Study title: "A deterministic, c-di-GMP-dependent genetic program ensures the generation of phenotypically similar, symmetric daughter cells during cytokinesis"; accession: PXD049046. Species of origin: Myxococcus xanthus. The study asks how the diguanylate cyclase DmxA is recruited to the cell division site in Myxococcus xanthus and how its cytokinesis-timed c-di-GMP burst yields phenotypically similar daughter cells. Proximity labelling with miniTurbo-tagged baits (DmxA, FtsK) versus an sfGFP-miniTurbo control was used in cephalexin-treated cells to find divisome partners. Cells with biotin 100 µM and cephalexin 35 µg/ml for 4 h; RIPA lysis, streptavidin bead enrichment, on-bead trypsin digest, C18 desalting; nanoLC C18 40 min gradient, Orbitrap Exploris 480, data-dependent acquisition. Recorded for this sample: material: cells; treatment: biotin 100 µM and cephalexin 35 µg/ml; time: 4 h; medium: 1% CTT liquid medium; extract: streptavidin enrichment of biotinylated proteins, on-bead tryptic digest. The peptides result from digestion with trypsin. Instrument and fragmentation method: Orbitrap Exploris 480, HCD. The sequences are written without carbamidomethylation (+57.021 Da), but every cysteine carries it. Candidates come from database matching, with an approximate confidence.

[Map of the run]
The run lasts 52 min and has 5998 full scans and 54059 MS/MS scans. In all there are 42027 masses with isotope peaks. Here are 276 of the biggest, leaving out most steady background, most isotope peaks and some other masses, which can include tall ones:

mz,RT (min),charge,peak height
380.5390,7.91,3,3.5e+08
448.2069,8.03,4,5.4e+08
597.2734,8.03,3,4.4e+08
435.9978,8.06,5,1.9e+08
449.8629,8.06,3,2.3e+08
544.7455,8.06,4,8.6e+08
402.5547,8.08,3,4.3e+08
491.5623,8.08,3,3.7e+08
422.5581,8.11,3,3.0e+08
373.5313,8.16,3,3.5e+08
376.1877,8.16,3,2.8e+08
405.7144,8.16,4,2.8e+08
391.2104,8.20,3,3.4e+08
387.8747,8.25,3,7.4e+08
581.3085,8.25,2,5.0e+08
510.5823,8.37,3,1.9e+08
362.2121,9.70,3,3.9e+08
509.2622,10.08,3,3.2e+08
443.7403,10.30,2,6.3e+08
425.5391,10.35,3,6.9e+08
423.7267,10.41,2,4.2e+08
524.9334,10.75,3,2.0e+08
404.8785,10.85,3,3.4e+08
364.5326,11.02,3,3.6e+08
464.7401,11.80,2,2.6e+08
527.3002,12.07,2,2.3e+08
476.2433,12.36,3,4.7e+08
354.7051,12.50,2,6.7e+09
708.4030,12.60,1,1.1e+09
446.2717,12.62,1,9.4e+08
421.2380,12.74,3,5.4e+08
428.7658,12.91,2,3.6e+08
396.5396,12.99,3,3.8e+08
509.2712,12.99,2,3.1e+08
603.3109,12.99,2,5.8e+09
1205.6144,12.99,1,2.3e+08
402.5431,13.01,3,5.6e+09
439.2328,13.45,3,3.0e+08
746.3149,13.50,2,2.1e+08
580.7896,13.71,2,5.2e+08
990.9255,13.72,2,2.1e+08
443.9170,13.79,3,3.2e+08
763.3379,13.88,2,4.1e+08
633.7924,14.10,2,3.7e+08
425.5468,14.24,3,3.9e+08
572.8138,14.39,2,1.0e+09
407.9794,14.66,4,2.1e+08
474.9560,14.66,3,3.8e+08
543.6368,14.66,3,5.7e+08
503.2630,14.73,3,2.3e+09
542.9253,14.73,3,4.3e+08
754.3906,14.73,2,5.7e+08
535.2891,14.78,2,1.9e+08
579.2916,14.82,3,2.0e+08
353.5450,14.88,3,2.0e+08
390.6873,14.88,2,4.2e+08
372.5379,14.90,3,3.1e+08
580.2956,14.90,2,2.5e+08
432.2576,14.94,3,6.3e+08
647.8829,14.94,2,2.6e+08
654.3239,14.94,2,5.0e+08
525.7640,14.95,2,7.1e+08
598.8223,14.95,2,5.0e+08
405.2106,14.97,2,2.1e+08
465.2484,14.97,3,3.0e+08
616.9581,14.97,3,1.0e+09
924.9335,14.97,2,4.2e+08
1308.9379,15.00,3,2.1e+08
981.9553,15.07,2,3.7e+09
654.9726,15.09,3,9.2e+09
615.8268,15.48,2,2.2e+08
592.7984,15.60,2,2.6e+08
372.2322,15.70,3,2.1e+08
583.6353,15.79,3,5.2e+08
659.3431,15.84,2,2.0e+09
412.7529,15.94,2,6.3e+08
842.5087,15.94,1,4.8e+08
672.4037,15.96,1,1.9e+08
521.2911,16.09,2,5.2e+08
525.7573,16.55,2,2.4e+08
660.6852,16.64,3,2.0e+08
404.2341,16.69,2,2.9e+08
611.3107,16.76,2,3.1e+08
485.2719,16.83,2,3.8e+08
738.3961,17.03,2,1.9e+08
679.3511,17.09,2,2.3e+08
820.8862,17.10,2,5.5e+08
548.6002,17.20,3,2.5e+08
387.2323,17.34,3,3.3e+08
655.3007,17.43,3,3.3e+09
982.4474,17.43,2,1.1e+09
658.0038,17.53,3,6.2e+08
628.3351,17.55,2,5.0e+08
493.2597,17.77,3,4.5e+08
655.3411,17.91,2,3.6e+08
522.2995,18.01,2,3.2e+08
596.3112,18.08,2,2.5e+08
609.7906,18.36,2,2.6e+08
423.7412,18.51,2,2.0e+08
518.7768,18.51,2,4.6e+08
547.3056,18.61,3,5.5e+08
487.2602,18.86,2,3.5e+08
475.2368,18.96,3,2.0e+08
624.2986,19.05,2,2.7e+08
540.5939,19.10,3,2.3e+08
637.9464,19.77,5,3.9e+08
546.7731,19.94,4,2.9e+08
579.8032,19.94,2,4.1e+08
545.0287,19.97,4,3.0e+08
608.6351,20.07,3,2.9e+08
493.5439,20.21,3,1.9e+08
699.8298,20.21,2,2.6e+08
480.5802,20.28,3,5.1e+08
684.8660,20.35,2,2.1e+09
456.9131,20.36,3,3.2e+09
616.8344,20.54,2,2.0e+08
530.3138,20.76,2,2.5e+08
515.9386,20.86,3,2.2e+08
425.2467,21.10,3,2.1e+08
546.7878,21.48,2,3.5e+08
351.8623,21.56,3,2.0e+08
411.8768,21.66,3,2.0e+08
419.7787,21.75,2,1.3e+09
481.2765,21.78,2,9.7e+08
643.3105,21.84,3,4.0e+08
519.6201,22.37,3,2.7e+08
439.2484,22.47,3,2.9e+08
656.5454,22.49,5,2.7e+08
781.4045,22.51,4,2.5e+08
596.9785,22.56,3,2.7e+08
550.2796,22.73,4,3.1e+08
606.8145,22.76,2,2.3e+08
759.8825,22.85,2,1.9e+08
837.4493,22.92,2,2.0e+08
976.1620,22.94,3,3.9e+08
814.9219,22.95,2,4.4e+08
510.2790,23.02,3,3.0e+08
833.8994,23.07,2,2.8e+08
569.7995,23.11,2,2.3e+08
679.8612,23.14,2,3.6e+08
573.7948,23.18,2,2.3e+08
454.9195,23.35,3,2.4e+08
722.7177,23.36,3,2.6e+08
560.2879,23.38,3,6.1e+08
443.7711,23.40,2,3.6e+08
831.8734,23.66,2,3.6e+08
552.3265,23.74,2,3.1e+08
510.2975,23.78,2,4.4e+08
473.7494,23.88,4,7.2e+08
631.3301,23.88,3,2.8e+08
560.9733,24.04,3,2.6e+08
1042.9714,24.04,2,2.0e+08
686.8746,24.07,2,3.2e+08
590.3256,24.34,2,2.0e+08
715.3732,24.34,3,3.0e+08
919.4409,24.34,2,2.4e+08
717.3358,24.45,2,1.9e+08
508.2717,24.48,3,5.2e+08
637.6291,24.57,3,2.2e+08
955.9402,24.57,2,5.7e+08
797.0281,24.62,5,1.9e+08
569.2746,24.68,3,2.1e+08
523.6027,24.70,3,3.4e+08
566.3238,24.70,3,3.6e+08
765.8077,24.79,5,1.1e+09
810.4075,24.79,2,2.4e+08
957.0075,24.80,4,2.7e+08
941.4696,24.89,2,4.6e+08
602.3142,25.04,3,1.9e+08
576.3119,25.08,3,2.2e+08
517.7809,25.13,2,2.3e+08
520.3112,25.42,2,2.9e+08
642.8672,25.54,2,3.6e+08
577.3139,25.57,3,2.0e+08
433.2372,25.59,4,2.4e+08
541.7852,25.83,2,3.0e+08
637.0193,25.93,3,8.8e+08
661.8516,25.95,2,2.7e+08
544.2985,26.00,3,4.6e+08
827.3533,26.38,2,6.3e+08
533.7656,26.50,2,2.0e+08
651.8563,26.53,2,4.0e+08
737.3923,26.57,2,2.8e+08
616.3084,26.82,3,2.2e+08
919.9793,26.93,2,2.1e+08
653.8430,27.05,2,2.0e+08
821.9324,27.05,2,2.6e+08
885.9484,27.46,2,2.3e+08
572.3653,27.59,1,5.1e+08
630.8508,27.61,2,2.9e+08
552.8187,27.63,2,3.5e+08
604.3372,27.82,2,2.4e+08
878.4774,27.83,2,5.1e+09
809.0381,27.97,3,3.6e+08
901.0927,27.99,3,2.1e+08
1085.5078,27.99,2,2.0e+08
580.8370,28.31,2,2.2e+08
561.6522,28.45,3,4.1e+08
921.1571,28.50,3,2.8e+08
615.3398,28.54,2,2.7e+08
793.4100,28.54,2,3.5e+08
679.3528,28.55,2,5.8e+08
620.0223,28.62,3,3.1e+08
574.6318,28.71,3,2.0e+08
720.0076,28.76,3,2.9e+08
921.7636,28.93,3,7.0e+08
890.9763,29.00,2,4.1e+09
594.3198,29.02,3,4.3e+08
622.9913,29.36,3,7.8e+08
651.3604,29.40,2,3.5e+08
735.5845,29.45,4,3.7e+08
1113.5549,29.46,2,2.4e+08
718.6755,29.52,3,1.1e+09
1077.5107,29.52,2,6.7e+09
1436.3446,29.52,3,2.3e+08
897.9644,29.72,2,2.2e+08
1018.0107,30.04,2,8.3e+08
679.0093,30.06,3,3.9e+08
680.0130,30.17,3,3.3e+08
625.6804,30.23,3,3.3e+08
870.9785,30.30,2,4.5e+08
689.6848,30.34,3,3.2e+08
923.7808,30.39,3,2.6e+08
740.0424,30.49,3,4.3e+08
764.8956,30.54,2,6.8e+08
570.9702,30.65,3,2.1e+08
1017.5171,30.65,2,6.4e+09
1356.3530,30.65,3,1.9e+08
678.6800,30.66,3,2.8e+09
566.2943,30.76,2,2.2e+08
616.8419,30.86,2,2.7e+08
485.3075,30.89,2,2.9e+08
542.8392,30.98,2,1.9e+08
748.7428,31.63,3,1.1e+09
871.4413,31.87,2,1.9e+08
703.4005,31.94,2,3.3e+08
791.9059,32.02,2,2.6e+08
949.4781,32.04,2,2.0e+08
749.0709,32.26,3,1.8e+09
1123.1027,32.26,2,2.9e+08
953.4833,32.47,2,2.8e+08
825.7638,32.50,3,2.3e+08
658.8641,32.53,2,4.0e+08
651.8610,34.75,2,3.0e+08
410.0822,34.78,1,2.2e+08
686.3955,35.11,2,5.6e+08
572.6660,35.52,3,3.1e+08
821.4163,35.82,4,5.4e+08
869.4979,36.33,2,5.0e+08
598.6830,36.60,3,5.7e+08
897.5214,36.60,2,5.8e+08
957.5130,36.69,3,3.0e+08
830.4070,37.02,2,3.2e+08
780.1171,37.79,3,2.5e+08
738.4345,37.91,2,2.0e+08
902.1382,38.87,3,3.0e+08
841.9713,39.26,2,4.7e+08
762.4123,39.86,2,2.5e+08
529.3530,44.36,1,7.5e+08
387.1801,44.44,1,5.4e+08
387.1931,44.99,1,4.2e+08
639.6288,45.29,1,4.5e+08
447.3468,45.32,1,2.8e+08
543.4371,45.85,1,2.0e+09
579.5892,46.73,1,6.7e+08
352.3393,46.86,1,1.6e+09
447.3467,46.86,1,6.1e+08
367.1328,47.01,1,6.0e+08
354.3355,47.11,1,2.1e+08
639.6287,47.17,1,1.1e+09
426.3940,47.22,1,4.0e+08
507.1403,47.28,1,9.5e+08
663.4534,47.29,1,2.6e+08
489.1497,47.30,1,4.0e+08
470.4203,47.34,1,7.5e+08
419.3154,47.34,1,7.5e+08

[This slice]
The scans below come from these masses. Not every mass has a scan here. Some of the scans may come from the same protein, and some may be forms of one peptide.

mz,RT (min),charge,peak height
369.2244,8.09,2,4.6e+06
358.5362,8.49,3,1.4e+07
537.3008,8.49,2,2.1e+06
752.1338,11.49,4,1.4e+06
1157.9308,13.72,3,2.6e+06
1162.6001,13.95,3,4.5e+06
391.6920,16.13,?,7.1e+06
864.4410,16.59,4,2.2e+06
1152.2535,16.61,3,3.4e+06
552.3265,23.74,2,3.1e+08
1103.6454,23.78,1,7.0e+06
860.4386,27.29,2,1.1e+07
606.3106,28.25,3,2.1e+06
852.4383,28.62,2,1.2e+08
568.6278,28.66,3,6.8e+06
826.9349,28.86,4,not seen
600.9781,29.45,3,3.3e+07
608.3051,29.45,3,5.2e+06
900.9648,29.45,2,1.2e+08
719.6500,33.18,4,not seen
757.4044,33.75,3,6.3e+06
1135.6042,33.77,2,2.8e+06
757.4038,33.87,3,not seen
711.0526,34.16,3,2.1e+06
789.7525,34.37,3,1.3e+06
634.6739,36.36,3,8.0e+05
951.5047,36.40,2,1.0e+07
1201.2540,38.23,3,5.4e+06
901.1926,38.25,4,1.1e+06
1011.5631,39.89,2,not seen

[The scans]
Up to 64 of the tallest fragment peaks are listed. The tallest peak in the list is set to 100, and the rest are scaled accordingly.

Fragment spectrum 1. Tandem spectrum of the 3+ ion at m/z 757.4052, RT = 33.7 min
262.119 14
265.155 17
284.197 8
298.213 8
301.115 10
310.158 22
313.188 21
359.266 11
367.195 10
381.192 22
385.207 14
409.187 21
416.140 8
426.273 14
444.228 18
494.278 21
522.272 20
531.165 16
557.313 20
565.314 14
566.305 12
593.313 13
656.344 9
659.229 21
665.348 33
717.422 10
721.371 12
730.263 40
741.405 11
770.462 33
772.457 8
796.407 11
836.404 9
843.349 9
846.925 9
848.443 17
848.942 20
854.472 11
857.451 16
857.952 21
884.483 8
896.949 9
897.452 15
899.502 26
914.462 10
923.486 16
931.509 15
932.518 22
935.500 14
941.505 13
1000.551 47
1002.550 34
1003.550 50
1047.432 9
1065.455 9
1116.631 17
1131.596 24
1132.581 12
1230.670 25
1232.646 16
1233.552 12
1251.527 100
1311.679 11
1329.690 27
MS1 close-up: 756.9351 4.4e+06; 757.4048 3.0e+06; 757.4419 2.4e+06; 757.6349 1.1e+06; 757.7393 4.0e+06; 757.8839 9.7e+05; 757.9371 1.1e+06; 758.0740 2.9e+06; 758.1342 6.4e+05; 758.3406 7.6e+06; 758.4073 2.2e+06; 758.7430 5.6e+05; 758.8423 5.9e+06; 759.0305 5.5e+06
Proposed peptide: IAIQMPSLSPTMTEGK(+226.08)IVK
Certainty: 90%
Other contenders: none
Fragment annotation:
359.266: y(3)
770.462: y(5)
899.502: y(6)
1000.551: y(7)
1131.596: y(8)
566.305: y(8)++
1232.646: y(9)
1329.690: y(10)
665.348: y(10)++
857.451: y(14)++
298.213: b(3)
426.273: b(4)
557.313: b(5)
741.405: b(7)
854.472: b(8)
941.505: b(9)
1311.679: y(10)-H2O
656.344: y(10)-H2O++
848.443: y(14)-H2O++
848.942: y(14)-NH3++
914.462: y(15)-NH3++
313.188: int. AIQ
385.207: int. PSLS
444.228: int. AIQM
857.952: y(14)++ iso1

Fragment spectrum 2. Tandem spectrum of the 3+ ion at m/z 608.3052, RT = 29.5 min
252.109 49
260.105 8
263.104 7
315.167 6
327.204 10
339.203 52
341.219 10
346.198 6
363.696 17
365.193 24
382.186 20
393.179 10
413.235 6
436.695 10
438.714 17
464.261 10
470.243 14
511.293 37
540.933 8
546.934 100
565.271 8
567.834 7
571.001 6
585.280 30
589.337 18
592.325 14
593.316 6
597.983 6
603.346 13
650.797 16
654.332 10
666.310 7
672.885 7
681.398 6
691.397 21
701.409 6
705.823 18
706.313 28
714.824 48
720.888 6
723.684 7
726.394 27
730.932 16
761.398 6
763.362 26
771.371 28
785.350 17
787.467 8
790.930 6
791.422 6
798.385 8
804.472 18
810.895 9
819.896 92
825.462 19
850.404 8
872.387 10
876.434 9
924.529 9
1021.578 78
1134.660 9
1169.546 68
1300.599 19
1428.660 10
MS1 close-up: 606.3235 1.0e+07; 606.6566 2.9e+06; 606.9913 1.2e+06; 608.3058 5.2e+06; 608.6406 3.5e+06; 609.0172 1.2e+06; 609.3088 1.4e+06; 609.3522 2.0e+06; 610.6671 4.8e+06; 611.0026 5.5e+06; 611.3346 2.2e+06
Proposed peptide: unknown

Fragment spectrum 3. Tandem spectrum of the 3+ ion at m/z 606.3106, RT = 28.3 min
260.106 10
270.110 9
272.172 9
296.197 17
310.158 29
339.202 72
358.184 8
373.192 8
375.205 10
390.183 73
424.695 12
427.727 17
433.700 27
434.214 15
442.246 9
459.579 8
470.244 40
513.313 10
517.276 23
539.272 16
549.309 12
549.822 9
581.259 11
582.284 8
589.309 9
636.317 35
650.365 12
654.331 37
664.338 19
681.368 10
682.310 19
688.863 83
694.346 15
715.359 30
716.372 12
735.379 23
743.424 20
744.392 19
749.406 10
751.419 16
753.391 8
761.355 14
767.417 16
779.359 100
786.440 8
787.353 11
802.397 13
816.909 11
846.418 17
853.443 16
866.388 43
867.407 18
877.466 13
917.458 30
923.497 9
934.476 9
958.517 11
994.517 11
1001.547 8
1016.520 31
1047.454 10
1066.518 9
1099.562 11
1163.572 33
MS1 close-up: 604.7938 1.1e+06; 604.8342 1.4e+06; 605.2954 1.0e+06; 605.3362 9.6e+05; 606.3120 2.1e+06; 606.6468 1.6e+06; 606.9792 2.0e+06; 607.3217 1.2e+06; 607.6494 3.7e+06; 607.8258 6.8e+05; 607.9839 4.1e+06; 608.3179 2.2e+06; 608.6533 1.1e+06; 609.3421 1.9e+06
Proposed peptide: AIPIQMPSLSPTM(+15.99)TEGK
Certainty: 90%
Other contenders: none
Fragment annotation:
581.259: y(5)
682.310: y(6)
779.359: y(7)
390.183: y(7)++
866.388: y(8)
433.700: y(8)++
1066.518: y(10)
1163.572: y(11)
582.284: y(11)++
816.909: y(15)++
751.419: b(7)
715.359: y(7)-CH4SO
761.355: y(7)-H2O
358.184: y(7)-CH4SO++
802.397: y(8)-CH4SO
424.695: y(8)-H2O++
1099.562: y(11)-CH4SO
339.202: int. PIQ
373.192: int. IQM
470.244: int. PIQM
654.331: int. PIQMPS

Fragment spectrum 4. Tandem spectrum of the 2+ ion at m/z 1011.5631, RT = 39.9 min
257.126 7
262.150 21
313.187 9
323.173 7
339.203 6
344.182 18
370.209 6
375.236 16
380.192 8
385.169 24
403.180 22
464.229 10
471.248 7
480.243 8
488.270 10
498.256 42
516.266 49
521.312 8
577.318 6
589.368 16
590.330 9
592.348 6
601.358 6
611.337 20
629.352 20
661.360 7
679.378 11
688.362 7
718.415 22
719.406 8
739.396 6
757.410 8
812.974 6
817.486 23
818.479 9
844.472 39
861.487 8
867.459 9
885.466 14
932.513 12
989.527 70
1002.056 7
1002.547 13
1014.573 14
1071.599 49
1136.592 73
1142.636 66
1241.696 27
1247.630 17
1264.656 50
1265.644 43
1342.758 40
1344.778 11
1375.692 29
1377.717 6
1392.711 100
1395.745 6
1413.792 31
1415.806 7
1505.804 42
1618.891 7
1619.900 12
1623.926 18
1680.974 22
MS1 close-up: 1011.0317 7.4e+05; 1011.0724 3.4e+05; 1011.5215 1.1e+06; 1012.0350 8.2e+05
Proposed peptide: unidentified
Some peaks fit a peptide that may have been co-isolated: GPSVGPIATVAGGLPAVISAMR (2+), giving y(4) 464.229, b(8) 679.378, y(8) 844.472, y(10) 1014.573, y(11) 1071.599, y(12) 1142.636, y(13) 1241.696, y(14) 1342.758, y(15) 1413.792, y(17) 1623.926

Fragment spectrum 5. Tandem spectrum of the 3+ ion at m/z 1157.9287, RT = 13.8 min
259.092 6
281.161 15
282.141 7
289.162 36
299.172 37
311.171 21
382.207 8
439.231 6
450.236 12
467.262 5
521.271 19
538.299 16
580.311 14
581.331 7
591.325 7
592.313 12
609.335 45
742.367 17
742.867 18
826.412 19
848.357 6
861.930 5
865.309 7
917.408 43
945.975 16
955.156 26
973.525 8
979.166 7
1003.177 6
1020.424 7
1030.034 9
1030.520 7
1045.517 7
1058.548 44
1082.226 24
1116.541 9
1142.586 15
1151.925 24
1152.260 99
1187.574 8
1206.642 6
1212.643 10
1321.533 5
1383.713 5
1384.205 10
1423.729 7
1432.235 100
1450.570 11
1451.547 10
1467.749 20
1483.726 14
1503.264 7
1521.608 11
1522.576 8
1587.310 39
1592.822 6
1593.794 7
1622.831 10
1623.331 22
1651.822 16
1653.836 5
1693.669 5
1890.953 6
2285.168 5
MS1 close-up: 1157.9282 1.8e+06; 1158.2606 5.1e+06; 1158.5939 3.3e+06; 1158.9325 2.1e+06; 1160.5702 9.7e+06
Proposed peptide: QVAPAAAPPEQKPQPAPAAPAPQAAAKPASSGGGDNR
Certainty: 99%
Other contenders: none
Fragment annotation:
289.162: y(2)
917.408: y(10)
1116.541: y(12)
1187.574: y(13)
1483.726: y(16)
742.367: y(16)++
1651.822: y(18)
826.412: y(18)++
861.930: y(19)++
1890.953: y(21)
945.975: y(21)++
1142.586: y(25)++
1383.713: y(29)++
1432.235: y(30)++
1467.749: y(31)++
1503.264: y(32)++
1587.310: y(34)++
1058.548: y(34)+++
1622.831: y(35)++
1082.226: y(35)+++
299.172: b(3)
467.262: b(5)
538.299: b(6)
609.335: b(7)
281.161: b(3)-H2O
450.236: b(5)-NH3
521.271: b(6)-NH3
591.325: b(7)-H2O
592.313: b(7)-NH3
1151.925: parent-H2O+++
1152.260: parent-NH3+++
311.171: int. APAA
439.231: int. PQAAA
580.311: int. PPEQK
742.867: y(16)++ iso1
1384.205: y(29)++ iso1
1623.331: y(35)++ iso1

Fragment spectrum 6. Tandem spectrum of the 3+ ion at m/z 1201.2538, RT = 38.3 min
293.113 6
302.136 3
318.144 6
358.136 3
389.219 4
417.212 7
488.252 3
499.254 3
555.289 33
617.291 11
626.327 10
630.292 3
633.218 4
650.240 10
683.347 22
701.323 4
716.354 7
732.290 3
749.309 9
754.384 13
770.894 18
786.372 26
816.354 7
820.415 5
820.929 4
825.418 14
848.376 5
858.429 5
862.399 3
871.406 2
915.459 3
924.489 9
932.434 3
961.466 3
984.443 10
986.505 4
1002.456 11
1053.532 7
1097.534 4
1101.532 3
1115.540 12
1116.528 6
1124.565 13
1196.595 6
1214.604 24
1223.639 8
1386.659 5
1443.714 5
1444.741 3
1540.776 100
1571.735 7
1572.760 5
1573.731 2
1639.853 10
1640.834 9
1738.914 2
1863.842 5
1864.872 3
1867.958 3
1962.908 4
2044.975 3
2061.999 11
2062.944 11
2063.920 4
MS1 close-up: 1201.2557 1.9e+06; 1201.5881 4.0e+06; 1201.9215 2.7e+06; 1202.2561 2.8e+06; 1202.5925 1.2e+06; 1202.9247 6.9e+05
Proposed peptide: LGAEQMADSVLVGDNAYEVVPGYVAEVAAGAPRPEG
Certainty: 99%
Other contenders: none
Fragment annotation:
302.136: y(3)
555.289: y(5)
626.327: y(6)
683.347: y(7)
754.384: y(8)
825.418: y(9)
924.489: y(10)
1053.532: y(11)
1124.565: y(12)
1223.639: y(13)
1443.714: y(15)
1540.776: y(16)
770.894: y(16)++
1639.853: y(17)
1738.914: y(18)
1867.958: y(19)
499.254: b(5)
630.292: b(6)
701.323: b(7)
816.354: b(8)
1002.456: b(10)
1115.540: b(11)
1214.604: b(12)
1386.659: b(14)
1571.735: b(16)
1863.842: b(18)
1962.908: b(19)
2061.999: b(20)
984.443: b(10)-H2O
1097.534: b(11)-H2O
1196.595: b(12)-H2O
293.113: int. YE
318.144: int. PGY
358.136: int. GDNA
417.212: int. VPGY
488.252: int. PGYVA
617.291: int. PGYVAE

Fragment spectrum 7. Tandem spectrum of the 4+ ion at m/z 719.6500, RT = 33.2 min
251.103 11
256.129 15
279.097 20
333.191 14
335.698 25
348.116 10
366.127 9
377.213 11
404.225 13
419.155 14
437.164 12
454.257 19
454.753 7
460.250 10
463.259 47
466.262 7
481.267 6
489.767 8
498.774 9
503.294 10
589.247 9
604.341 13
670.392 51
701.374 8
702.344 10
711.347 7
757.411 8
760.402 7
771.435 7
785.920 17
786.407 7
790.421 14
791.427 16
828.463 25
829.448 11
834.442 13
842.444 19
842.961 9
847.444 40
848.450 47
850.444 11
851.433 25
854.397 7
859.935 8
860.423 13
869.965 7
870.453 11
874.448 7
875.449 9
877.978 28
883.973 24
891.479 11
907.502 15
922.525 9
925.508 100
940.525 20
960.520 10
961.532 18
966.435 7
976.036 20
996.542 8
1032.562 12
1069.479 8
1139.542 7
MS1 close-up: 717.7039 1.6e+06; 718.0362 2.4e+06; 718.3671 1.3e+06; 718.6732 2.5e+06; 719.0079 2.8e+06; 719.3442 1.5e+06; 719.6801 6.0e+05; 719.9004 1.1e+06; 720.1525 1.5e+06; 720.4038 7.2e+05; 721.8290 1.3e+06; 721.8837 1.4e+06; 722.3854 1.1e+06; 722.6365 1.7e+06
Proposed peptide: VPPPEPPRKDPWTVLGIAPGTPLDVAR
Certainty: 90%
Other contenders: none
Fragment annotation:
460.250: y(4)
670.392: y(6)
335.698: y(6)++
771.435: y(7)
828.463: y(8)
925.508: y(9)
463.259: y(9)++
996.542: y(10)
498.774: y(10)++
404.225: b(11)+++
883.973: b(16)++
940.525: b(17)++
976.036: b(18)++
377.213: y(7)-H2O++
907.502: y(9)-H2O
454.257: y(9)-H2O++
454.753: y(9)-NH3++
489.767: y(10)-H2O++
790.421: b(14)-NH3++
256.129: int. PGT
466.262: int. PGTPL
Looks chimeric with: YDSAPATDGSGTALGWTVAWK (3+), giving b(2) 279.097, y(2) 333.191, b(3) 366.127, b(4) 437.164, y(4) 503.294, y(5) 604.341, y(7) 847.444

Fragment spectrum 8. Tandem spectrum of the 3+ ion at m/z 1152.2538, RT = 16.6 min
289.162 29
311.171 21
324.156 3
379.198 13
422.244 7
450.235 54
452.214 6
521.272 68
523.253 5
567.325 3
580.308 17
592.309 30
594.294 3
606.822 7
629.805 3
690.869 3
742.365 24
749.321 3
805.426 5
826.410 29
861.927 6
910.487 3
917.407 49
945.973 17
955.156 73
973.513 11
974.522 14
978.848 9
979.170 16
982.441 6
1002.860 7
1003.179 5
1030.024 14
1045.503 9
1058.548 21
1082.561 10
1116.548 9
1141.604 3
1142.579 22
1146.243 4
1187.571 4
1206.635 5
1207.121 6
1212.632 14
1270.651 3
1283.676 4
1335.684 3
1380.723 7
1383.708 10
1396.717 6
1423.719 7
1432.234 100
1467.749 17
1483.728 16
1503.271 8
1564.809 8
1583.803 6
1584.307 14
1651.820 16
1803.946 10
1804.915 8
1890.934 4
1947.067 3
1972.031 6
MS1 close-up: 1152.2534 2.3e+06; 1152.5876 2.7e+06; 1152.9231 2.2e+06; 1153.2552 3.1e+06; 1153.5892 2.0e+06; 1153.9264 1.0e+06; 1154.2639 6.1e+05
Against scan 5, this peptide measures about 17.02 Da lighter. Recurring here: scan 5's y(21), y(21)++, y(25)++, y(29)++, y(30)++, y(31)++, y(32)++ and y(34)+++. Shifted by that mass: scan 5's b(5) to 450.235, b(6) to 521.272, b(7) to 592.309.
Proposed peptide: (-17.03)-QVAPAAAPPEQKPQPAPAAPAPQAAAKPASSGGGDNR
Certainty: 99%
Other contenders: none
Fragment annotation:
289.162: y(2)
749.321: y(8)
917.407: y(10)
1045.503: y(11)
523.253: y(11)++
1116.548: y(12)
1187.571: y(13)
594.294: y(13)++
629.805: y(14)++
1483.728: y(16)
742.365: y(16)++
1651.820: y(18)
826.410: y(18)++
861.927: y(19)++
1890.934: y(21)
945.973: y(21)++
1030.024: y(23)++
1142.579: y(25)++
1206.635: y(26)++
1270.651: y(27)++
1383.708: y(29)++
1432.234: y(30)++
1467.749: y(31)++
1503.271: y(32)++
1058.548: y(34)+++
379.198: b(4)
450.235: b(5)
521.272: b(6)
592.309: b(7)
1396.717: b(14)
1564.809: b(16)
1803.946: b(19)
1972.031: b(21)
1583.803: b(35)++
1423.719: y(30)-NH3++
1146.243: parent-H2O+++
311.171: int. APAA
324.156: int. PPE
452.214: int. PPEQ
567.325: int. PQAAAK
580.308: int. PPEQK
1584.307: b(35)++ iso1

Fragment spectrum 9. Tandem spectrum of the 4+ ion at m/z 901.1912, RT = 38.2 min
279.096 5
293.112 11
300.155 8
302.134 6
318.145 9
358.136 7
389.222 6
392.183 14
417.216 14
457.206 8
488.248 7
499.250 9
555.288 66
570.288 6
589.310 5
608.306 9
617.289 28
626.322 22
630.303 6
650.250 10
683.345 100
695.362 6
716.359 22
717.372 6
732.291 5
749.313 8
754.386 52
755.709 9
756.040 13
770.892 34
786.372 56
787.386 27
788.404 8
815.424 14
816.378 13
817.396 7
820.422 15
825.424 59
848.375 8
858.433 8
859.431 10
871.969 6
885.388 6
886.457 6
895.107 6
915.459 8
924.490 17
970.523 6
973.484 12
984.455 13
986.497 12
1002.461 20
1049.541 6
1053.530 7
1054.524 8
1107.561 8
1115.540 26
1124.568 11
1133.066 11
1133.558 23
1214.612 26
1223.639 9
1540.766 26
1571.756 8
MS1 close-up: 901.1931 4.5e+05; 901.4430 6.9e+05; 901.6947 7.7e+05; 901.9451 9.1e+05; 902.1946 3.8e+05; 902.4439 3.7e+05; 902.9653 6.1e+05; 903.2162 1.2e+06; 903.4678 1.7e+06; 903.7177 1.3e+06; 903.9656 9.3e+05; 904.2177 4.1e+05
The same neutral mass as scan 6, in a different charge state and at about the same time. Shared peaks include that scan's y(8), y(9), y(10), y(11), y(12), y(13), y(16) and y(16)++.
Proposed peptide: LGAEQMADSVLVGDNAYEVVPGYVAEVAAGAPRPEG
Certainty: 99%
Other contenders: none
Fragment annotation:
302.134: y(3)
555.288: y(5)
626.322: y(6)
683.345: y(7)
754.386: y(8)
825.424: y(9)
924.490: y(10)
1053.530: y(11)
1124.568: y(12)
1223.639: y(13)
1540.766: y(16)
770.892: y(16)++
820.422: y(17)++
499.250: b(5)
1002.461: b(10)
1115.540: b(11)
1214.612: b(12)
1571.756: b(16)
608.306: y(6)-H2O
885.388: b(9)-H2O
984.455: b(10)-H2O
293.112: int. YE
300.155: int. VAE
318.145: int. PGY
358.136: int. GDNA
392.183: int. YEV
417.216: int. VPGY
488.248: int. PGYVA
617.289: int. PGYVAE

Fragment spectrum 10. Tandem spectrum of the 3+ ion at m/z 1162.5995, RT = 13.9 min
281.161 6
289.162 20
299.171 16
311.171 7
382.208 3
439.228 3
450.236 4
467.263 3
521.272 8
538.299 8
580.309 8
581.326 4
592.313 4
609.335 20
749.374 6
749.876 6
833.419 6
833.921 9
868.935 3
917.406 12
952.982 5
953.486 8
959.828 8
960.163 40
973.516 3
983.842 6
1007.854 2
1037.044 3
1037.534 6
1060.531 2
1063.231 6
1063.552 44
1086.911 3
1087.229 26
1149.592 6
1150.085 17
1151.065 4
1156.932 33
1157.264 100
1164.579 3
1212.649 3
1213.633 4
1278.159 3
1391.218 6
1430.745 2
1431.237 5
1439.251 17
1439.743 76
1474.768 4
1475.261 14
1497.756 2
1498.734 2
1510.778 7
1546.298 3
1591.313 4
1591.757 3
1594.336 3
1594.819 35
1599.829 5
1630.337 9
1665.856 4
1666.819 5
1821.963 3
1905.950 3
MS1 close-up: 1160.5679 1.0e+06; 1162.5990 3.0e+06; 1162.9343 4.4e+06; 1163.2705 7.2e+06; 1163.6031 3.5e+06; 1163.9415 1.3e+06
Proposed peptide: QVAPAAAPPEQKPQPAPAAPAPQAAAK(+14.02)PASSGGGDNR
Certainty: 35%
Other contenders: none
Fragment annotation:
289.162: y(2)
917.406: y(10)
1497.756: y(16)
749.374: y(16)++
1665.856: y(18)
833.419: y(18)++
868.935: y(19)++
952.982: y(21)++
1037.044: y(23)++
1149.592: y(25)++
1213.633: y(26)++
1439.251: y(30)++
1474.768: y(31)++
1594.336: y(34)++
299.171: b(3)
467.263: b(5)
538.299: b(6)
609.335: b(7)
1060.531: b(11)
1510.778: b(15)
1430.745: y(30)-NH3++
281.161: b(3)-H2O
450.236: b(5)-NH3
521.272: b(6)-NH3
592.313: b(7)-NH3
1156.932: parent-NH3+++
311.171: int. APAA
439.228: int. PQAAA
580.309: int. PPEQK
749.876: y(16)++ iso1
833.921: y(18)++ iso1
953.486: y(21)++ iso1
1157.264: parent-NH3+++ iso1
1431.237: y(30)-NH3++ iso1

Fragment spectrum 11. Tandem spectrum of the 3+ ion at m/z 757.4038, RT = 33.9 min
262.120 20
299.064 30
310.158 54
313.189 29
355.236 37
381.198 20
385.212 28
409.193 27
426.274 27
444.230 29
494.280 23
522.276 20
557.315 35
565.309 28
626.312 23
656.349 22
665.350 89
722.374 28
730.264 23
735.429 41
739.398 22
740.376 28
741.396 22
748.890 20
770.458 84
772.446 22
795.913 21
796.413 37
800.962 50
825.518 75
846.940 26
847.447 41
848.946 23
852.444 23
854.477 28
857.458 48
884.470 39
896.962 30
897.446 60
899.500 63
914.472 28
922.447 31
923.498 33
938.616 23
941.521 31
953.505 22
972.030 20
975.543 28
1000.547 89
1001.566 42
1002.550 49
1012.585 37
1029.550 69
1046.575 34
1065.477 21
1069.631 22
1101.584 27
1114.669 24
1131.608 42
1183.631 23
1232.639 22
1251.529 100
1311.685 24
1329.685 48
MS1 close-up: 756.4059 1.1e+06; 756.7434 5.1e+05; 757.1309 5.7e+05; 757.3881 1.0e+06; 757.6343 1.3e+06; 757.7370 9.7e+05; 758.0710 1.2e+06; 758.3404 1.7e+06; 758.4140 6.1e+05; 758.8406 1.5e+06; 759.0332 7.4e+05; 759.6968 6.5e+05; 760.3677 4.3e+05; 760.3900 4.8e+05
Same precursor as scan 1 and at about the same time. The peaks in common include scan 1's y(5), y(6), y(7), y(8), y(9), y(10), y(10)++ and y(14)++.
Proposed peptide: IAIQMPSLSPTMTEGK(+226.08)IVK
Certainty: 90%
Other contenders: none
Fragment annotation:
770.458: y(5)
899.500: y(6)
1000.547: y(7)
1131.608: y(8)
1232.639: y(9)
1329.685: y(10)
665.350: y(10)++
857.458: y(14)++
426.274: b(4)
557.315: b(5)
741.396: b(7)
854.477: b(8)
941.521: b(9)
1311.685: y(10)-H2O
656.349: y(10)-H2O++
848.946: y(14)-NH3++
914.472: y(15)-NH3++
923.498: b(9)-H2O
313.189: int. AIQ
385.212: int. PSLS
444.230: int. AIQM

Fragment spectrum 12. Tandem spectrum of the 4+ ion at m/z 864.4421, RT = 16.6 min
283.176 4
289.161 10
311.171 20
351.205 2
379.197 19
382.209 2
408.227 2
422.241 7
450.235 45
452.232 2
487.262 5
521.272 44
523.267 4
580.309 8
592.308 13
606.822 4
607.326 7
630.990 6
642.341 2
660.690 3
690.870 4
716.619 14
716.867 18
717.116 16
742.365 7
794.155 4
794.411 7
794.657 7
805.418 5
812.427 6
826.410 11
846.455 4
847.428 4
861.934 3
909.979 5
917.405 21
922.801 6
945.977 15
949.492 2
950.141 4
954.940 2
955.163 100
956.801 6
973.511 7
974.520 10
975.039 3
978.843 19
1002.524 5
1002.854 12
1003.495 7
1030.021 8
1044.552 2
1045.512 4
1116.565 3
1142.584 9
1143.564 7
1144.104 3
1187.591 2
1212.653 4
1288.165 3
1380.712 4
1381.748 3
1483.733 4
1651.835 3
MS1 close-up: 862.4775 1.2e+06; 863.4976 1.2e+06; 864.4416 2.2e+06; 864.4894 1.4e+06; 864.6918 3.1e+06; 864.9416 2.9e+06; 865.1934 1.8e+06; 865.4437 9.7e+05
Same neutral mass as scan 8, at another charge and at about the same time. Shared peaks include that scan's y(16), y(16)++, y(18), y(18)++, y(19)++, y(21)++, y(23)++ and y(25)++.
Proposed peptide: (-17.03)-QVAPAAAPPEQKPQPAPAAPAPQAAAKPASSGGGDNR
Certainty: 90%
Other contenders: none
Fragment annotation:
289.161: y(2)
917.405: y(10)
1045.512: y(11)
1187.591: y(13)
1483.733: y(16)
742.365: y(16)++
1651.835: y(18)
826.410: y(18)++
861.934: y(19)++
945.977: y(21)++
630.990: y(21)+++
1030.021: y(23)++
1142.584: y(25)++
847.428: y(27)+++
922.801: y(29)+++
955.163: y(30)+++
978.843: y(31)+++
1002.524: y(32)+++
794.155: y(34)++++
379.197: b(4)
450.235: b(5)
521.272: b(6)
592.308: b(7)
351.205: a(4)
422.241: a(5)
311.171: int. APAA
408.227: int. PAAAP
580.309: int. PPEQK
794.411: y(34)++++ iso1
794.657: y(34)++++ iso2
1002.854: y(32)+++ iso1

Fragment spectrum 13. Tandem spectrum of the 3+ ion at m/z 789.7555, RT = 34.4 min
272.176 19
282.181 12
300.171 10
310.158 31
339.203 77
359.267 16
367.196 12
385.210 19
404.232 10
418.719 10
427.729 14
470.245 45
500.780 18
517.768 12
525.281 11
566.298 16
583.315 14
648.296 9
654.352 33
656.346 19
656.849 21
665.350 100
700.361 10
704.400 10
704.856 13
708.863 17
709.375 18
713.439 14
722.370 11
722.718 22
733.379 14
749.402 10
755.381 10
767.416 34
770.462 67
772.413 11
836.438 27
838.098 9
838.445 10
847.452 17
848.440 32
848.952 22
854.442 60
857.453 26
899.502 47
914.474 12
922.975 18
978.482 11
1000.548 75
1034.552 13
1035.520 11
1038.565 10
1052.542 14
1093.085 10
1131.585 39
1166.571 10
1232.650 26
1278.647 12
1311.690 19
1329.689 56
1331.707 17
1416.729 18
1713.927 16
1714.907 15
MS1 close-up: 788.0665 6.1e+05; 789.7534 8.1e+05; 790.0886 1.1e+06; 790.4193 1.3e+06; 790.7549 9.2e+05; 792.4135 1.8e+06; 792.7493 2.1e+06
Relative to scan 3, the neutral mass is about 550.33 Da heavier. Shifted by that mass, divided by the ion's charge: scan 3's y(5) to 1131.585 (y(8) here), y(6) to 1232.650 (y(9) here), y(7) to 1329.689 (y(10) here), y(7)++ to 665.350 (y(10)++ here), y(8) to 1416.729 (y(11) here).
Proposed peptide: AIPIQMPSLSPTMTEGK(+226.08)IVK
Certainty: 90%
Other contenders: none
Fragment annotation:
359.267: y(3)
713.439: y(4)
770.462: y(5)
899.502: y(6)
1000.548: y(7)
500.780: y(7)++
1131.585: y(8)
566.298: y(8)++
1232.650: y(9)
1329.689: y(10)
665.350: y(10)++
1416.729: y(11)
708.863: y(11)++
857.453: y(14)++
922.975: y(15)++
282.181: b(3)
838.445: b(8)
1038.565: b(10)
1311.690: y(10)-H2O
656.346: y(10)-H2O++
700.361: y(11)-NH3++
848.440: y(14)-H2O++
978.482: y(16)-NH3++
1034.552: y(17)-H2O++
1052.542: b(18)-H2O++
339.203: int. PIQ
385.210: int. PSLS
470.245: int. PIQM
656.849: y(10)-H2O++ iso1

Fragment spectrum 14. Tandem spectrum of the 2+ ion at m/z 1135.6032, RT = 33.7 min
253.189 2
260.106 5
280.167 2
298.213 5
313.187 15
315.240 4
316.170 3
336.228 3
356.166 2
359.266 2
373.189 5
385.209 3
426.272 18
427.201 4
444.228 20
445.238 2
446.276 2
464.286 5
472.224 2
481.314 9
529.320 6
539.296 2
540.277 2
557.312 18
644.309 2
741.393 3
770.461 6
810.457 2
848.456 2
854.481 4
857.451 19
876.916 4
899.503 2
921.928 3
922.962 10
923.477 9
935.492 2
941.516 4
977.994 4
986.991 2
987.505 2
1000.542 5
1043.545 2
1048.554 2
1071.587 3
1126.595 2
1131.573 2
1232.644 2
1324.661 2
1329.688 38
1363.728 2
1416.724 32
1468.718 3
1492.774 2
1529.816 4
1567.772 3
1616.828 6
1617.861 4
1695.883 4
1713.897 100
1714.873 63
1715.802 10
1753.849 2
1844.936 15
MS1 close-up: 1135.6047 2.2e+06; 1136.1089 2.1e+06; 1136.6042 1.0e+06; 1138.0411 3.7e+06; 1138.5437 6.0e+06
Same neutral mass as scan 1, at another charge and at about the same time. Recurring here: that scan's y(3), y(5), y(6), y(7), y(8), y(9), y(10) and y(14)++.
Proposed peptide: IAIQMPSLSPTMTEGK(+226.08)IVK
Certainty: 75%
Other contenders: IAIQMPSLSPTMTEGKIVK(+226.08) (prob. 15%)
The peaks do not settle the modification site.
Fragment annotation for the first candidate:
359.266: y(3)
770.461: y(5)
899.503: y(6)
1000.542: y(7)
1131.573: y(8)
1232.644: y(9)
1329.688: y(10)
1416.724: y(11)
1529.816: y(12)
1616.828: y(13)
1713.897: y(14)
857.451: y(14)++
1844.936: y(15)
922.962: y(15)++
986.991: y(16)++
1043.545: y(17)++
298.213: b(3)
426.272: b(4)
557.312: b(5)
741.393: b(7)
854.481: b(8)
941.516: b(9)
1695.883: y(14)-H2O
848.456: y(14)-H2O++
977.994: y(16)-H2O++
539.296: b(5)-H2O
540.277: b(5)-NH3
529.320: a(5)
1126.595: parent-H2O++
260.106: int. QM
313.187: int. AIQ
373.189: int. IQM
385.209: int. PSLS
444.228: int. AIQM

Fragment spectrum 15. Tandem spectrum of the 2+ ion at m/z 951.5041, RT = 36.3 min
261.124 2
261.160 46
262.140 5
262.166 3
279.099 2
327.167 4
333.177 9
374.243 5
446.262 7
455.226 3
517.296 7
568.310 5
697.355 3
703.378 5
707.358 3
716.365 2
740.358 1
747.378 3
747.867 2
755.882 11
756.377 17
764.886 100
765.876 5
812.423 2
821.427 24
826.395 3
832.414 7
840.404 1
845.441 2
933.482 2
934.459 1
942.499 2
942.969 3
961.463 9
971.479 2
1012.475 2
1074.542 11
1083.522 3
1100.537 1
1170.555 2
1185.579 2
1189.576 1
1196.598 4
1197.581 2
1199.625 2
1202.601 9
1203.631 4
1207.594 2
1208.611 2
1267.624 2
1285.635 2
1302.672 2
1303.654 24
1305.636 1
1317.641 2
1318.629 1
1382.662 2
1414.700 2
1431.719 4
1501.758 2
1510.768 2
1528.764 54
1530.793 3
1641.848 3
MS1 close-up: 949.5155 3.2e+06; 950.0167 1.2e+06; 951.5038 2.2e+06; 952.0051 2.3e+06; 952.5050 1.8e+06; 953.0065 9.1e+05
Proposed peptide: LFLPQTQLEEWALADK
Certainty: 99%
Other contenders: none
Fragment annotation:
262.140: y(2)
333.177: y(3)
446.262: y(4)
517.296: y(5)
703.378: y(6)
832.414: y(7)
961.463: y(8)
1074.542: y(9)
1202.601: y(10)
1303.654: y(11)
1431.719: y(12)
716.365: y(12)++
1528.764: y(13)
764.886: y(13)++
1641.848: y(14)
821.427: y(14)++
261.160: b(2)
374.243: b(3)
1199.625: b(10)
1185.579: y(10)-NH3
1285.635: y(11)-H2O
707.358: y(12)-H2O++
1510.768: y(13)-H2O
755.882: y(13)-H2O++
756.377: y(13)-NH3++
812.423: y(14)-H2O++
942.499: parent-H2O++
327.167: int. PQT
455.226: int. PQTQ
568.310: int. PQTQL
697.355: int. PQTQLE

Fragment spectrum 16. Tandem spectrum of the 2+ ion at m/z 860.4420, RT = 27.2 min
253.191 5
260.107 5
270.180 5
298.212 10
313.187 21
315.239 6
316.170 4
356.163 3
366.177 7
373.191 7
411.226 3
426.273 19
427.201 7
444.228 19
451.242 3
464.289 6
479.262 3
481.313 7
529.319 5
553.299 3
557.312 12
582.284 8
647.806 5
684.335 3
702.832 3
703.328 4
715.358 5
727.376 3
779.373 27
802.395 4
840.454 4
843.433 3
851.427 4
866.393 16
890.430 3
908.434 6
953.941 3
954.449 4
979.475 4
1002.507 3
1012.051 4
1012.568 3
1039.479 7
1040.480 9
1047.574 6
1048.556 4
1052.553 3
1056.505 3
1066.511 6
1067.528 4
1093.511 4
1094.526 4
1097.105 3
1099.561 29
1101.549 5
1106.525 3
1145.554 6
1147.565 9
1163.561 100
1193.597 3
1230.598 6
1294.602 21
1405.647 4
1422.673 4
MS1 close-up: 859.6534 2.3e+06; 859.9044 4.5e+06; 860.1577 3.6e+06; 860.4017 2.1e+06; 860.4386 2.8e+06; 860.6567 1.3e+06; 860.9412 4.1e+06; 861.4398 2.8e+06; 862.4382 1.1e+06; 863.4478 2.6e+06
Compared with scan 11, the neutral mass is about 550.32 Da lighter. The peaks in common include that scan's b(4) and b(5). Shifted by that mass, divided by the ion's charge: that scan's y(14)++ to 582.284 (y(11)++ here).
Proposed peptide: IAIQMPSLSPTM(+15.99)TEGK
Certainty: 90%
Other contenders: none
Fragment annotation:
866.393: y(8)
979.475: y(9)
1066.511: y(10)
1163.561: y(11)
582.284: y(11)++
1294.602: y(12)
647.806: y(12)++
1422.673: y(13)
298.212: b(3)
426.273: b(4)
557.312: b(5)
715.358: y(7)-CH4SO
802.395: y(8)-CH4SO
1002.507: y(10)-CH4SO
1099.561: y(11)-CH4SO
1145.554: y(11)-H2O
1230.598: y(12)-CH4SO
1405.647: y(13)-NH3
702.832: y(13)-H2O++
703.328: y(13)-NH3++
529.319: a(5)
851.427: parent-H2O++
260.107: int. QM
313.187: int. AIQ
373.191: int. IQM
444.228: int. AIQM
Looks chimeric with: VEHLTFICTPNKTDAGPTNNWMEPEAAYTK (4+), giving b(3) 366.177, y(3) 411.226, b(4) 479.262, y(5) 553.299, b(6) 727.376, y(8) 908.434, y(9) 1039.479

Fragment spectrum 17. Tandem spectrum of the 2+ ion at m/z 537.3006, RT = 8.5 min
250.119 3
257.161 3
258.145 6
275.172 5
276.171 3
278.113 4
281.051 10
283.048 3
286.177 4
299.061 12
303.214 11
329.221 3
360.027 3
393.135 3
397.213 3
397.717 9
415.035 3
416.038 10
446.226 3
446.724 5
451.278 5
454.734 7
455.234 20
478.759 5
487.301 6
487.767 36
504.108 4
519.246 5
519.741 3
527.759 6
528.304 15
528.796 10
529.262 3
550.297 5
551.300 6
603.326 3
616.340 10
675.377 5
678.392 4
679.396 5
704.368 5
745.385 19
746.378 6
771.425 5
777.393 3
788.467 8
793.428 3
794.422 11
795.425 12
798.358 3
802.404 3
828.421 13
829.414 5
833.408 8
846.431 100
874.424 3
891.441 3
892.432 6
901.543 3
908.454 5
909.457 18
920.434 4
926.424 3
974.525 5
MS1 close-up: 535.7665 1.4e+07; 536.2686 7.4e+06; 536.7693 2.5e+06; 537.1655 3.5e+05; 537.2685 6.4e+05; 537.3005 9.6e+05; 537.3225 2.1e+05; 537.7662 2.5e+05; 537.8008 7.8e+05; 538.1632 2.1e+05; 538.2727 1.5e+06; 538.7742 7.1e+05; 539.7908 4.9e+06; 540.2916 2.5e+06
Proposed peptide: VKTEEQLAR
Certainty: 99%
Other contenders: none
Fragment annotation:
487.301: y(4)
616.340: y(5)
745.385: y(6)
846.431: y(7)
974.525: y(8)
487.767: y(8)++
329.221: b(3)
828.421: y(7)-H2O
829.414: y(7)-NH3
478.759: y(8)-H2O++
Looks chimeric with: TAIIEKDKR (2+), giving b(3) 286.177, y(2) 303.214, b(5) 528.304, y(5) 675.377, b(7) 771.425, y(6) 788.467, y(7) 901.543

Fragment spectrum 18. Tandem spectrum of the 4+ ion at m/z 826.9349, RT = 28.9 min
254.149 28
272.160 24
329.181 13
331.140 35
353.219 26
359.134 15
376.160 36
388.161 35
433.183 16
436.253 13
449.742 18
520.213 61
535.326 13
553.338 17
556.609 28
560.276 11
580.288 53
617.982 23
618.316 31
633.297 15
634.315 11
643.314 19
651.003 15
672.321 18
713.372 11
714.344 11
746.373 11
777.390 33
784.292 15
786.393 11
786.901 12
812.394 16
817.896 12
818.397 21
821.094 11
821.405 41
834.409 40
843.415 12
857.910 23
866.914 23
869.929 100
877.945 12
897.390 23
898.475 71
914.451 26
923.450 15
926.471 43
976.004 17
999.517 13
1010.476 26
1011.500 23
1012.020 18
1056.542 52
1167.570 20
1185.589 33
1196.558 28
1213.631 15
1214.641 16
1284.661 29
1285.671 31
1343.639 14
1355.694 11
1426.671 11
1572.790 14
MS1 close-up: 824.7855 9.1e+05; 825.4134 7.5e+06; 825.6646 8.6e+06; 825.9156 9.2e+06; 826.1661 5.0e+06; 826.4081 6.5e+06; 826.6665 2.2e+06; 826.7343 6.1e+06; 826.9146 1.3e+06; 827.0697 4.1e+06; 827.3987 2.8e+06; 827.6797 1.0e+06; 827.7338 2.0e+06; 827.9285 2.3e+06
Proposed peptide: unassigned
Some peaks fit a peptide that may have been co-isolated: TLANQEHHPESVPINALVAVEGTPLQEQQR (4+), giving y(4) 560.276, y(7) 898.475, y(8) 999.517, y(9) 1056.542, y(10) 1185.589, y(11) 1284.661, b(12) 1343.639, y(12) 1355.694

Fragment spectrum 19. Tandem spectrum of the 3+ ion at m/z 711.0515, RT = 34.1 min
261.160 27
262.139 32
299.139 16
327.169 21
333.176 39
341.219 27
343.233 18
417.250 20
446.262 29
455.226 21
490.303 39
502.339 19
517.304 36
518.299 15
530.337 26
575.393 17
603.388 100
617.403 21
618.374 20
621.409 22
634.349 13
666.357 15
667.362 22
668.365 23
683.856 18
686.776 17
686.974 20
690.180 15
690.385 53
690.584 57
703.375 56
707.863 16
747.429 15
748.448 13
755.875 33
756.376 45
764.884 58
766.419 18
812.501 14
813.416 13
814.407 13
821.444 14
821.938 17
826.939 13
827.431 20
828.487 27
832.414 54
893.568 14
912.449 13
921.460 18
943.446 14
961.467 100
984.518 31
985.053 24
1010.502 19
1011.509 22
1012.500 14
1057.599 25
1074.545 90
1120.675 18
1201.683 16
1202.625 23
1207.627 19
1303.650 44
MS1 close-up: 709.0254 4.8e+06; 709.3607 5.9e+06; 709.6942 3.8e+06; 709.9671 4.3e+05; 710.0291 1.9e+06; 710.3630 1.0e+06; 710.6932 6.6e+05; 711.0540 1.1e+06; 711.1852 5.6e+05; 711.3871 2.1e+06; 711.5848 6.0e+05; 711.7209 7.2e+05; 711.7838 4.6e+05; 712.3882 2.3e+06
Relative to scan 15, this peptide measures about 229.14 Da heavier. Shared peaks include that scan's y(6), y(7), y(8), y(9), y(10), y(11), y(13)++ and y(14)++. Moved by the same mass: that scan's b(2) to 490.303 (b(4) here), b(3) to 603.388 (b(5) here).
Proposed peptide: TKLFLPQTQLEEWALADK
Certainty: 99%
Other contenders: none
Fragment annotation:
262.139: y(2)
333.176: y(3)
446.262: y(4)
517.304: y(5)
703.375: y(6)
832.414: y(7)
961.467: y(8)
1074.545: y(9)
1202.625: y(10)
1303.650: y(11)
764.884: y(13)++
821.444: y(14)++
343.233: b(3)
490.303: b(4)
603.388: b(5)
828.487: b(7)
1057.599: b(9)
814.407: y(7)-H2O
943.446: y(8)-H2O
755.875: y(13)-H2O++
756.376: y(13)-NH3++
984.518: b(17)-NH3++
575.393: a(5)
261.160: int. LF
455.226: int. PQTQ
502.339: int. KLFL

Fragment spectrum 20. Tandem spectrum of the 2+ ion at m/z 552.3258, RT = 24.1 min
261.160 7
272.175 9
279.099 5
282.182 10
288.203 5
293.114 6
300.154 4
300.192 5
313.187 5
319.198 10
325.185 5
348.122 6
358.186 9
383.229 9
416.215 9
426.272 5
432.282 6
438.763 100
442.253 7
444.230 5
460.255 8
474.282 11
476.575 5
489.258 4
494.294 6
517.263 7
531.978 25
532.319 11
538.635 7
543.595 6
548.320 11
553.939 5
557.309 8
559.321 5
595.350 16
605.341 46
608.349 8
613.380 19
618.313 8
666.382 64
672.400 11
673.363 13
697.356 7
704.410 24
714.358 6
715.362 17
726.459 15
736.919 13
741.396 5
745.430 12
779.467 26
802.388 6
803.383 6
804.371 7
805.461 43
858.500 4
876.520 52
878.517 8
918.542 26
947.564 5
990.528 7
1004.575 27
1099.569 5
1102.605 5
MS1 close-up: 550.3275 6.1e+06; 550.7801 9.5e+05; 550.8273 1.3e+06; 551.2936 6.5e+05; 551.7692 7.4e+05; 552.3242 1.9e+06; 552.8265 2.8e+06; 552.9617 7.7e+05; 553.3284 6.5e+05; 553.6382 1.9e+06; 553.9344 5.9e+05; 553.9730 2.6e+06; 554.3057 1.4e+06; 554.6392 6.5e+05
Proposed peptide: VGAPIAYLTAK
Certainty: 99%
Other contenders: none
Fragment annotation:
319.198: y(3)
432.282: y(4)
595.350: y(5)
666.382: y(6)
779.467: y(7)
876.520: y(8)
438.763: y(8)++
947.564: y(9)
474.282: y(9)++
1004.575: y(10)
325.185: b(4)
282.182: int. API

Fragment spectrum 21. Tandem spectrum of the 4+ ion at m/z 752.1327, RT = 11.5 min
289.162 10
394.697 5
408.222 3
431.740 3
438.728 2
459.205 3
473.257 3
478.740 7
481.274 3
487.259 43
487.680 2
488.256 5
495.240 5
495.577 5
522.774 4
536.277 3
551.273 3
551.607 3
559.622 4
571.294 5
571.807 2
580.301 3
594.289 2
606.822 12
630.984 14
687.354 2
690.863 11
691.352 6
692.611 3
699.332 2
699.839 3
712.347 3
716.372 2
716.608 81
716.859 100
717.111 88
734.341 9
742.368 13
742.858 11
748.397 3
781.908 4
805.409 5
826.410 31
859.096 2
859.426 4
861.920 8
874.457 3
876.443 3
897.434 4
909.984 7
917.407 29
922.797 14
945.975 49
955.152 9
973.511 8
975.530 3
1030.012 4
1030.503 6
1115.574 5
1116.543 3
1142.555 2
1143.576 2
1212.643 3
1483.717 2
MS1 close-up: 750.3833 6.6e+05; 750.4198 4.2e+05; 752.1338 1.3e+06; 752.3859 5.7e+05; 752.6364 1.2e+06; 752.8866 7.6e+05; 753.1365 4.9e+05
Compared with scan 5, this peptide measures about 466.26 Da lighter. Shared peaks include scan 5's y(2), y(10), y(12), y(16), y(16)++, y(18)++, y(19)++ and y(21)++.
Proposed peptide: AAPPEQKPQPAPAAPAPQAAAKPASSGGGDNR
Certainty: 99%
Other contenders: none
Fragment annotation:
289.162: y(2)
917.407: y(10)
459.205: y(10)++
1116.543: y(12)
1483.717: y(16)
742.368: y(16)++
495.240: y(16)+++
826.410: y(18)++
551.273: y(18)+++
861.920: y(19)++
897.434: y(20)++
945.975: y(21)++
630.984: y(21)+++
1030.012: y(23)++
1142.555: y(25)++
922.797: y(29)+++
955.152: y(30)+++
594.289: b(6)
522.774: b(10)++
1115.574: b(11)
1212.643: b(12)
606.822: b(12)++
874.457: b(18)++
909.984: b(19)++
408.222: int. PAPAA
495.577: y(16)+++ iso1
551.607: y(18)+++ iso1

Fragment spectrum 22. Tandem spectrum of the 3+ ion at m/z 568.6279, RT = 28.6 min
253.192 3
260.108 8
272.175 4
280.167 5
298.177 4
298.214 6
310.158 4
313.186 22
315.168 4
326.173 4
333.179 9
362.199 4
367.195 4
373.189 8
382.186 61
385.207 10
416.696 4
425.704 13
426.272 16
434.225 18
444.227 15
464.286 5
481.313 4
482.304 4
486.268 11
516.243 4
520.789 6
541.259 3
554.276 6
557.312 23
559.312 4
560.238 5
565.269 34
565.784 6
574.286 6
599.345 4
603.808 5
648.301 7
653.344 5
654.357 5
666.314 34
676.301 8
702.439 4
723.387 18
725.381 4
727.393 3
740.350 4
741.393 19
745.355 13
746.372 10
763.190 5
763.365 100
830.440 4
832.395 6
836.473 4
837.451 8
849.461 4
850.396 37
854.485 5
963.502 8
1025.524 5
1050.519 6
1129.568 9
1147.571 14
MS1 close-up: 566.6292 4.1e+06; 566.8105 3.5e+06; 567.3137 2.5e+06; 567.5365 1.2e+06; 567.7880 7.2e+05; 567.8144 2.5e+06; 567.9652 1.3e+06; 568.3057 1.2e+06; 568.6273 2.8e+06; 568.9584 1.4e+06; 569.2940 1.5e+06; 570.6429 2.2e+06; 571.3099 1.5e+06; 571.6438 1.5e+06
Against scan 16, this peptide measures about 16.01 Da lighter. Recurring here: scan 16's b(3), b(4) and b(5). Moved by the same mass, divided by the ion's charge: that scan's y(8) to 850.396, y(10) to 1050.519, y(11) to 1147.571, y(11)++ to 574.286.
Proposed peptide: IAIQMPSLSPTMTEGK
Certainty: 99%
Other contenders: none
Fragment annotation:
333.179: y(3)
434.225: y(4)
565.269: y(5)
666.314: y(6)
763.365: y(7)
382.186: y(7)++
850.396: y(8)
425.704: y(8)++
1050.519: y(10)
1147.571: y(11)
574.286: y(11)++
298.214: b(3)
426.272: b(4)
557.312: b(5)
654.357: b(6)
741.393: b(7)
854.485: b(8)
315.168: y(3)-H2O
648.301: y(6)-H2O
745.355: y(7)-H2O
832.395: y(8)-H2O
416.696: y(8)-H2O++
1129.568: y(11)-H2O
565.784: y(11)-NH3++
723.387: b(7)-H2O
836.473: b(8)-H2O
837.451: b(8)-NH3
260.108: int. QM
280.167: int. PSL-H2O
298.177: int. PSL
313.186: int. AIQ
373.189: int. IQM
385.207: int. PSLS
444.227: int. AIQM
560.238: int. PTMTE

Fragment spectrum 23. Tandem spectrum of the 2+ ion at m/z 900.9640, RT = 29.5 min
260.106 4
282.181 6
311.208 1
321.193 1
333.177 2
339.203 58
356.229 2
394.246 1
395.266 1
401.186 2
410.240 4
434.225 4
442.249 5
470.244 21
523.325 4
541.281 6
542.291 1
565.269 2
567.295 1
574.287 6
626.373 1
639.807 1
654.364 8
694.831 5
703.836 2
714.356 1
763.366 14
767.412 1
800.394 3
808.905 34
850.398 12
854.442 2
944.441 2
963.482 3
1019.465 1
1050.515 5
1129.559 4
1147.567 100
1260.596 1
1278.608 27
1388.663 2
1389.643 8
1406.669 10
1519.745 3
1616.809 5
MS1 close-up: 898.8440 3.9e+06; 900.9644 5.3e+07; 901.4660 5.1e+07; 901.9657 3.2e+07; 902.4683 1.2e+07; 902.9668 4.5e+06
Against scan 3, this peptide measures about 16.00 Da lighter. Shifted by that mass: that scan's y(5) to 565.269, y(7) to 763.366, y(8) to 850.398, y(10) to 1050.515, y(11) to 1147.567.
Proposed peptide: AIPIQMPSLSPTMTEGK
Certainty: 99%
Other contenders: none
Fragment annotation:
333.177: y(3)
434.225: y(4)
565.269: y(5)
763.366: y(7)
850.398: y(8)
963.482: y(9)
1050.515: y(10)
1147.567: y(11)
574.287: y(11)++
1278.608: y(12)
639.807: y(12)++
1406.669: y(13)
703.836: y(13)++
1519.745: y(14)
1616.809: y(15)
808.905: y(15)++
282.181: b(3)
395.266: b(4)
523.325: b(5)
654.364: b(6)
1129.559: y(11)-H2O
1260.596: y(12)-H2O
1388.663: y(13)-H2O
1389.643: y(13)-NH3
694.831: y(13)-H2O++
800.394: y(15)-NH3++
626.373: a(6)
260.106: int. QM
339.203: int. PIQ
470.244: int. PIQM
567.295: int. PIQMP

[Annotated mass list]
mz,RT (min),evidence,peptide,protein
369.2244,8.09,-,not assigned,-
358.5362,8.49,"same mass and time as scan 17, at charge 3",VKTEEQLAR,Uncharacterized protein (A0AAE6FYV6)
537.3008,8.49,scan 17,VKTEEQLAR,Uncharacterized protein (A0AAE6FYV6)
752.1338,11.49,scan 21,AAPPEQKPQPAPAAPAPQAAAKPASSGGGDNR,pdhC
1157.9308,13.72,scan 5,QVAPAAAPPEQKPQPAPAAPAPQAAAKPASSGGGDNR,pdhC
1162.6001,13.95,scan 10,QVAPAAAPPEQKPQPAPAAPAPQAAAK(+14.02)PASSGGGDNR (only a guess),"pdhC, if the peptide is right"
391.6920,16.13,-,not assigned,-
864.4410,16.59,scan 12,(-17.03)-QVAPAAAPPEQKPQPAPAAPAPQAAAKPASSGGGDNR,pdhC
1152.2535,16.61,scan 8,(-17.03)-QVAPAAAPPEQKPQPAPAAPAPQAAAKPASSGGGDNR,pdhC
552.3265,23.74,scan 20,VGAPIAYLTAK,pdhC
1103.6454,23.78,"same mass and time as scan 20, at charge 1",VGAPIAYLTAK,pdhC
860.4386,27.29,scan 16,IAIQMPSLSPTM(+15.99)TEGK,pdhC
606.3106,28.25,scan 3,AIPIQMPSLSPTM(+15.99)TEGK,pdhC
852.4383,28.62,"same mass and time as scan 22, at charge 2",IAIQMPSLSPTMTEGK,pdhC
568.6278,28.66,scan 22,IAIQMPSLSPTMTEGK,pdhC
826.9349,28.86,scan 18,not assigned,-
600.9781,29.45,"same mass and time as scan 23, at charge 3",AIPIQMPSLSPTMTEGK,pdhC
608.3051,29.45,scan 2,not assigned,-
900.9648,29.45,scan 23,AIPIQMPSLSPTMTEGK,pdhC
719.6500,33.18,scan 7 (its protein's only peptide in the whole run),VPPPEPPRKDPWTVLGIAPGTPLDVAR,DnaJ domain protein (Q1DEL0) (rests on one peptide)
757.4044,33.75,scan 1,IAIQMPSLSPTMTEGK(+226.08)IVK,pdhC
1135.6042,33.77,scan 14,IAIQMPSLSPTMTEGK(+226.08)IVK (site uncertain),pdhC
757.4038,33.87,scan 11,IAIQMPSLSPTMTEGK(+226.08)IVK,pdhC
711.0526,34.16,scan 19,TKLFLPQTQLEEWALADK,Uncharacterized protein (A0AAE6FYV6)
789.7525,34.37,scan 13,AIPIQMPSLSPTMTEGK(+226.08)IVK,pdhC
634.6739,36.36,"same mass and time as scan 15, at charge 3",LFLPQTQLEEWALADK,Uncharacterized protein (A0AAE6FYV6)
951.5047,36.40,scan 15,LFLPQTQLEEWALADK,Uncharacterized protein (A0AAE6FYV6)
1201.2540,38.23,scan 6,LGAEQMADSVLVGDNAYEVVPGYVAEVAAGAPRPEG,Uncharacterized protein (A0AAE6FYV6)
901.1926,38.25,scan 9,LGAEQMADSVLVGDNAYEVVPGYVAEVAAGAPRPEG,Uncharacterized protein (A0AAE6FYV6)
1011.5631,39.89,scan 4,not assigned,-

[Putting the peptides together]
- Scans 1, 3, 5, 8, 11, 12, 13, 14, 16, 20, 21, 22 and 23: 7 peptides of Acetyltransferase component of pyruvate dehydrogenase complex (pdhC, Q1D8Y6). These scans cover residues 2-21, 88-143 and 191-201 of its 527 residues. Scan 10 may belong here too.
- Scans 6, 9, 15, 17 and 19: 4 peptides of Uncharacterized protein (BHS09_12770, A0AAE6FYV6). These scans cover residues 29-46 and 88-132 of its 153 residues.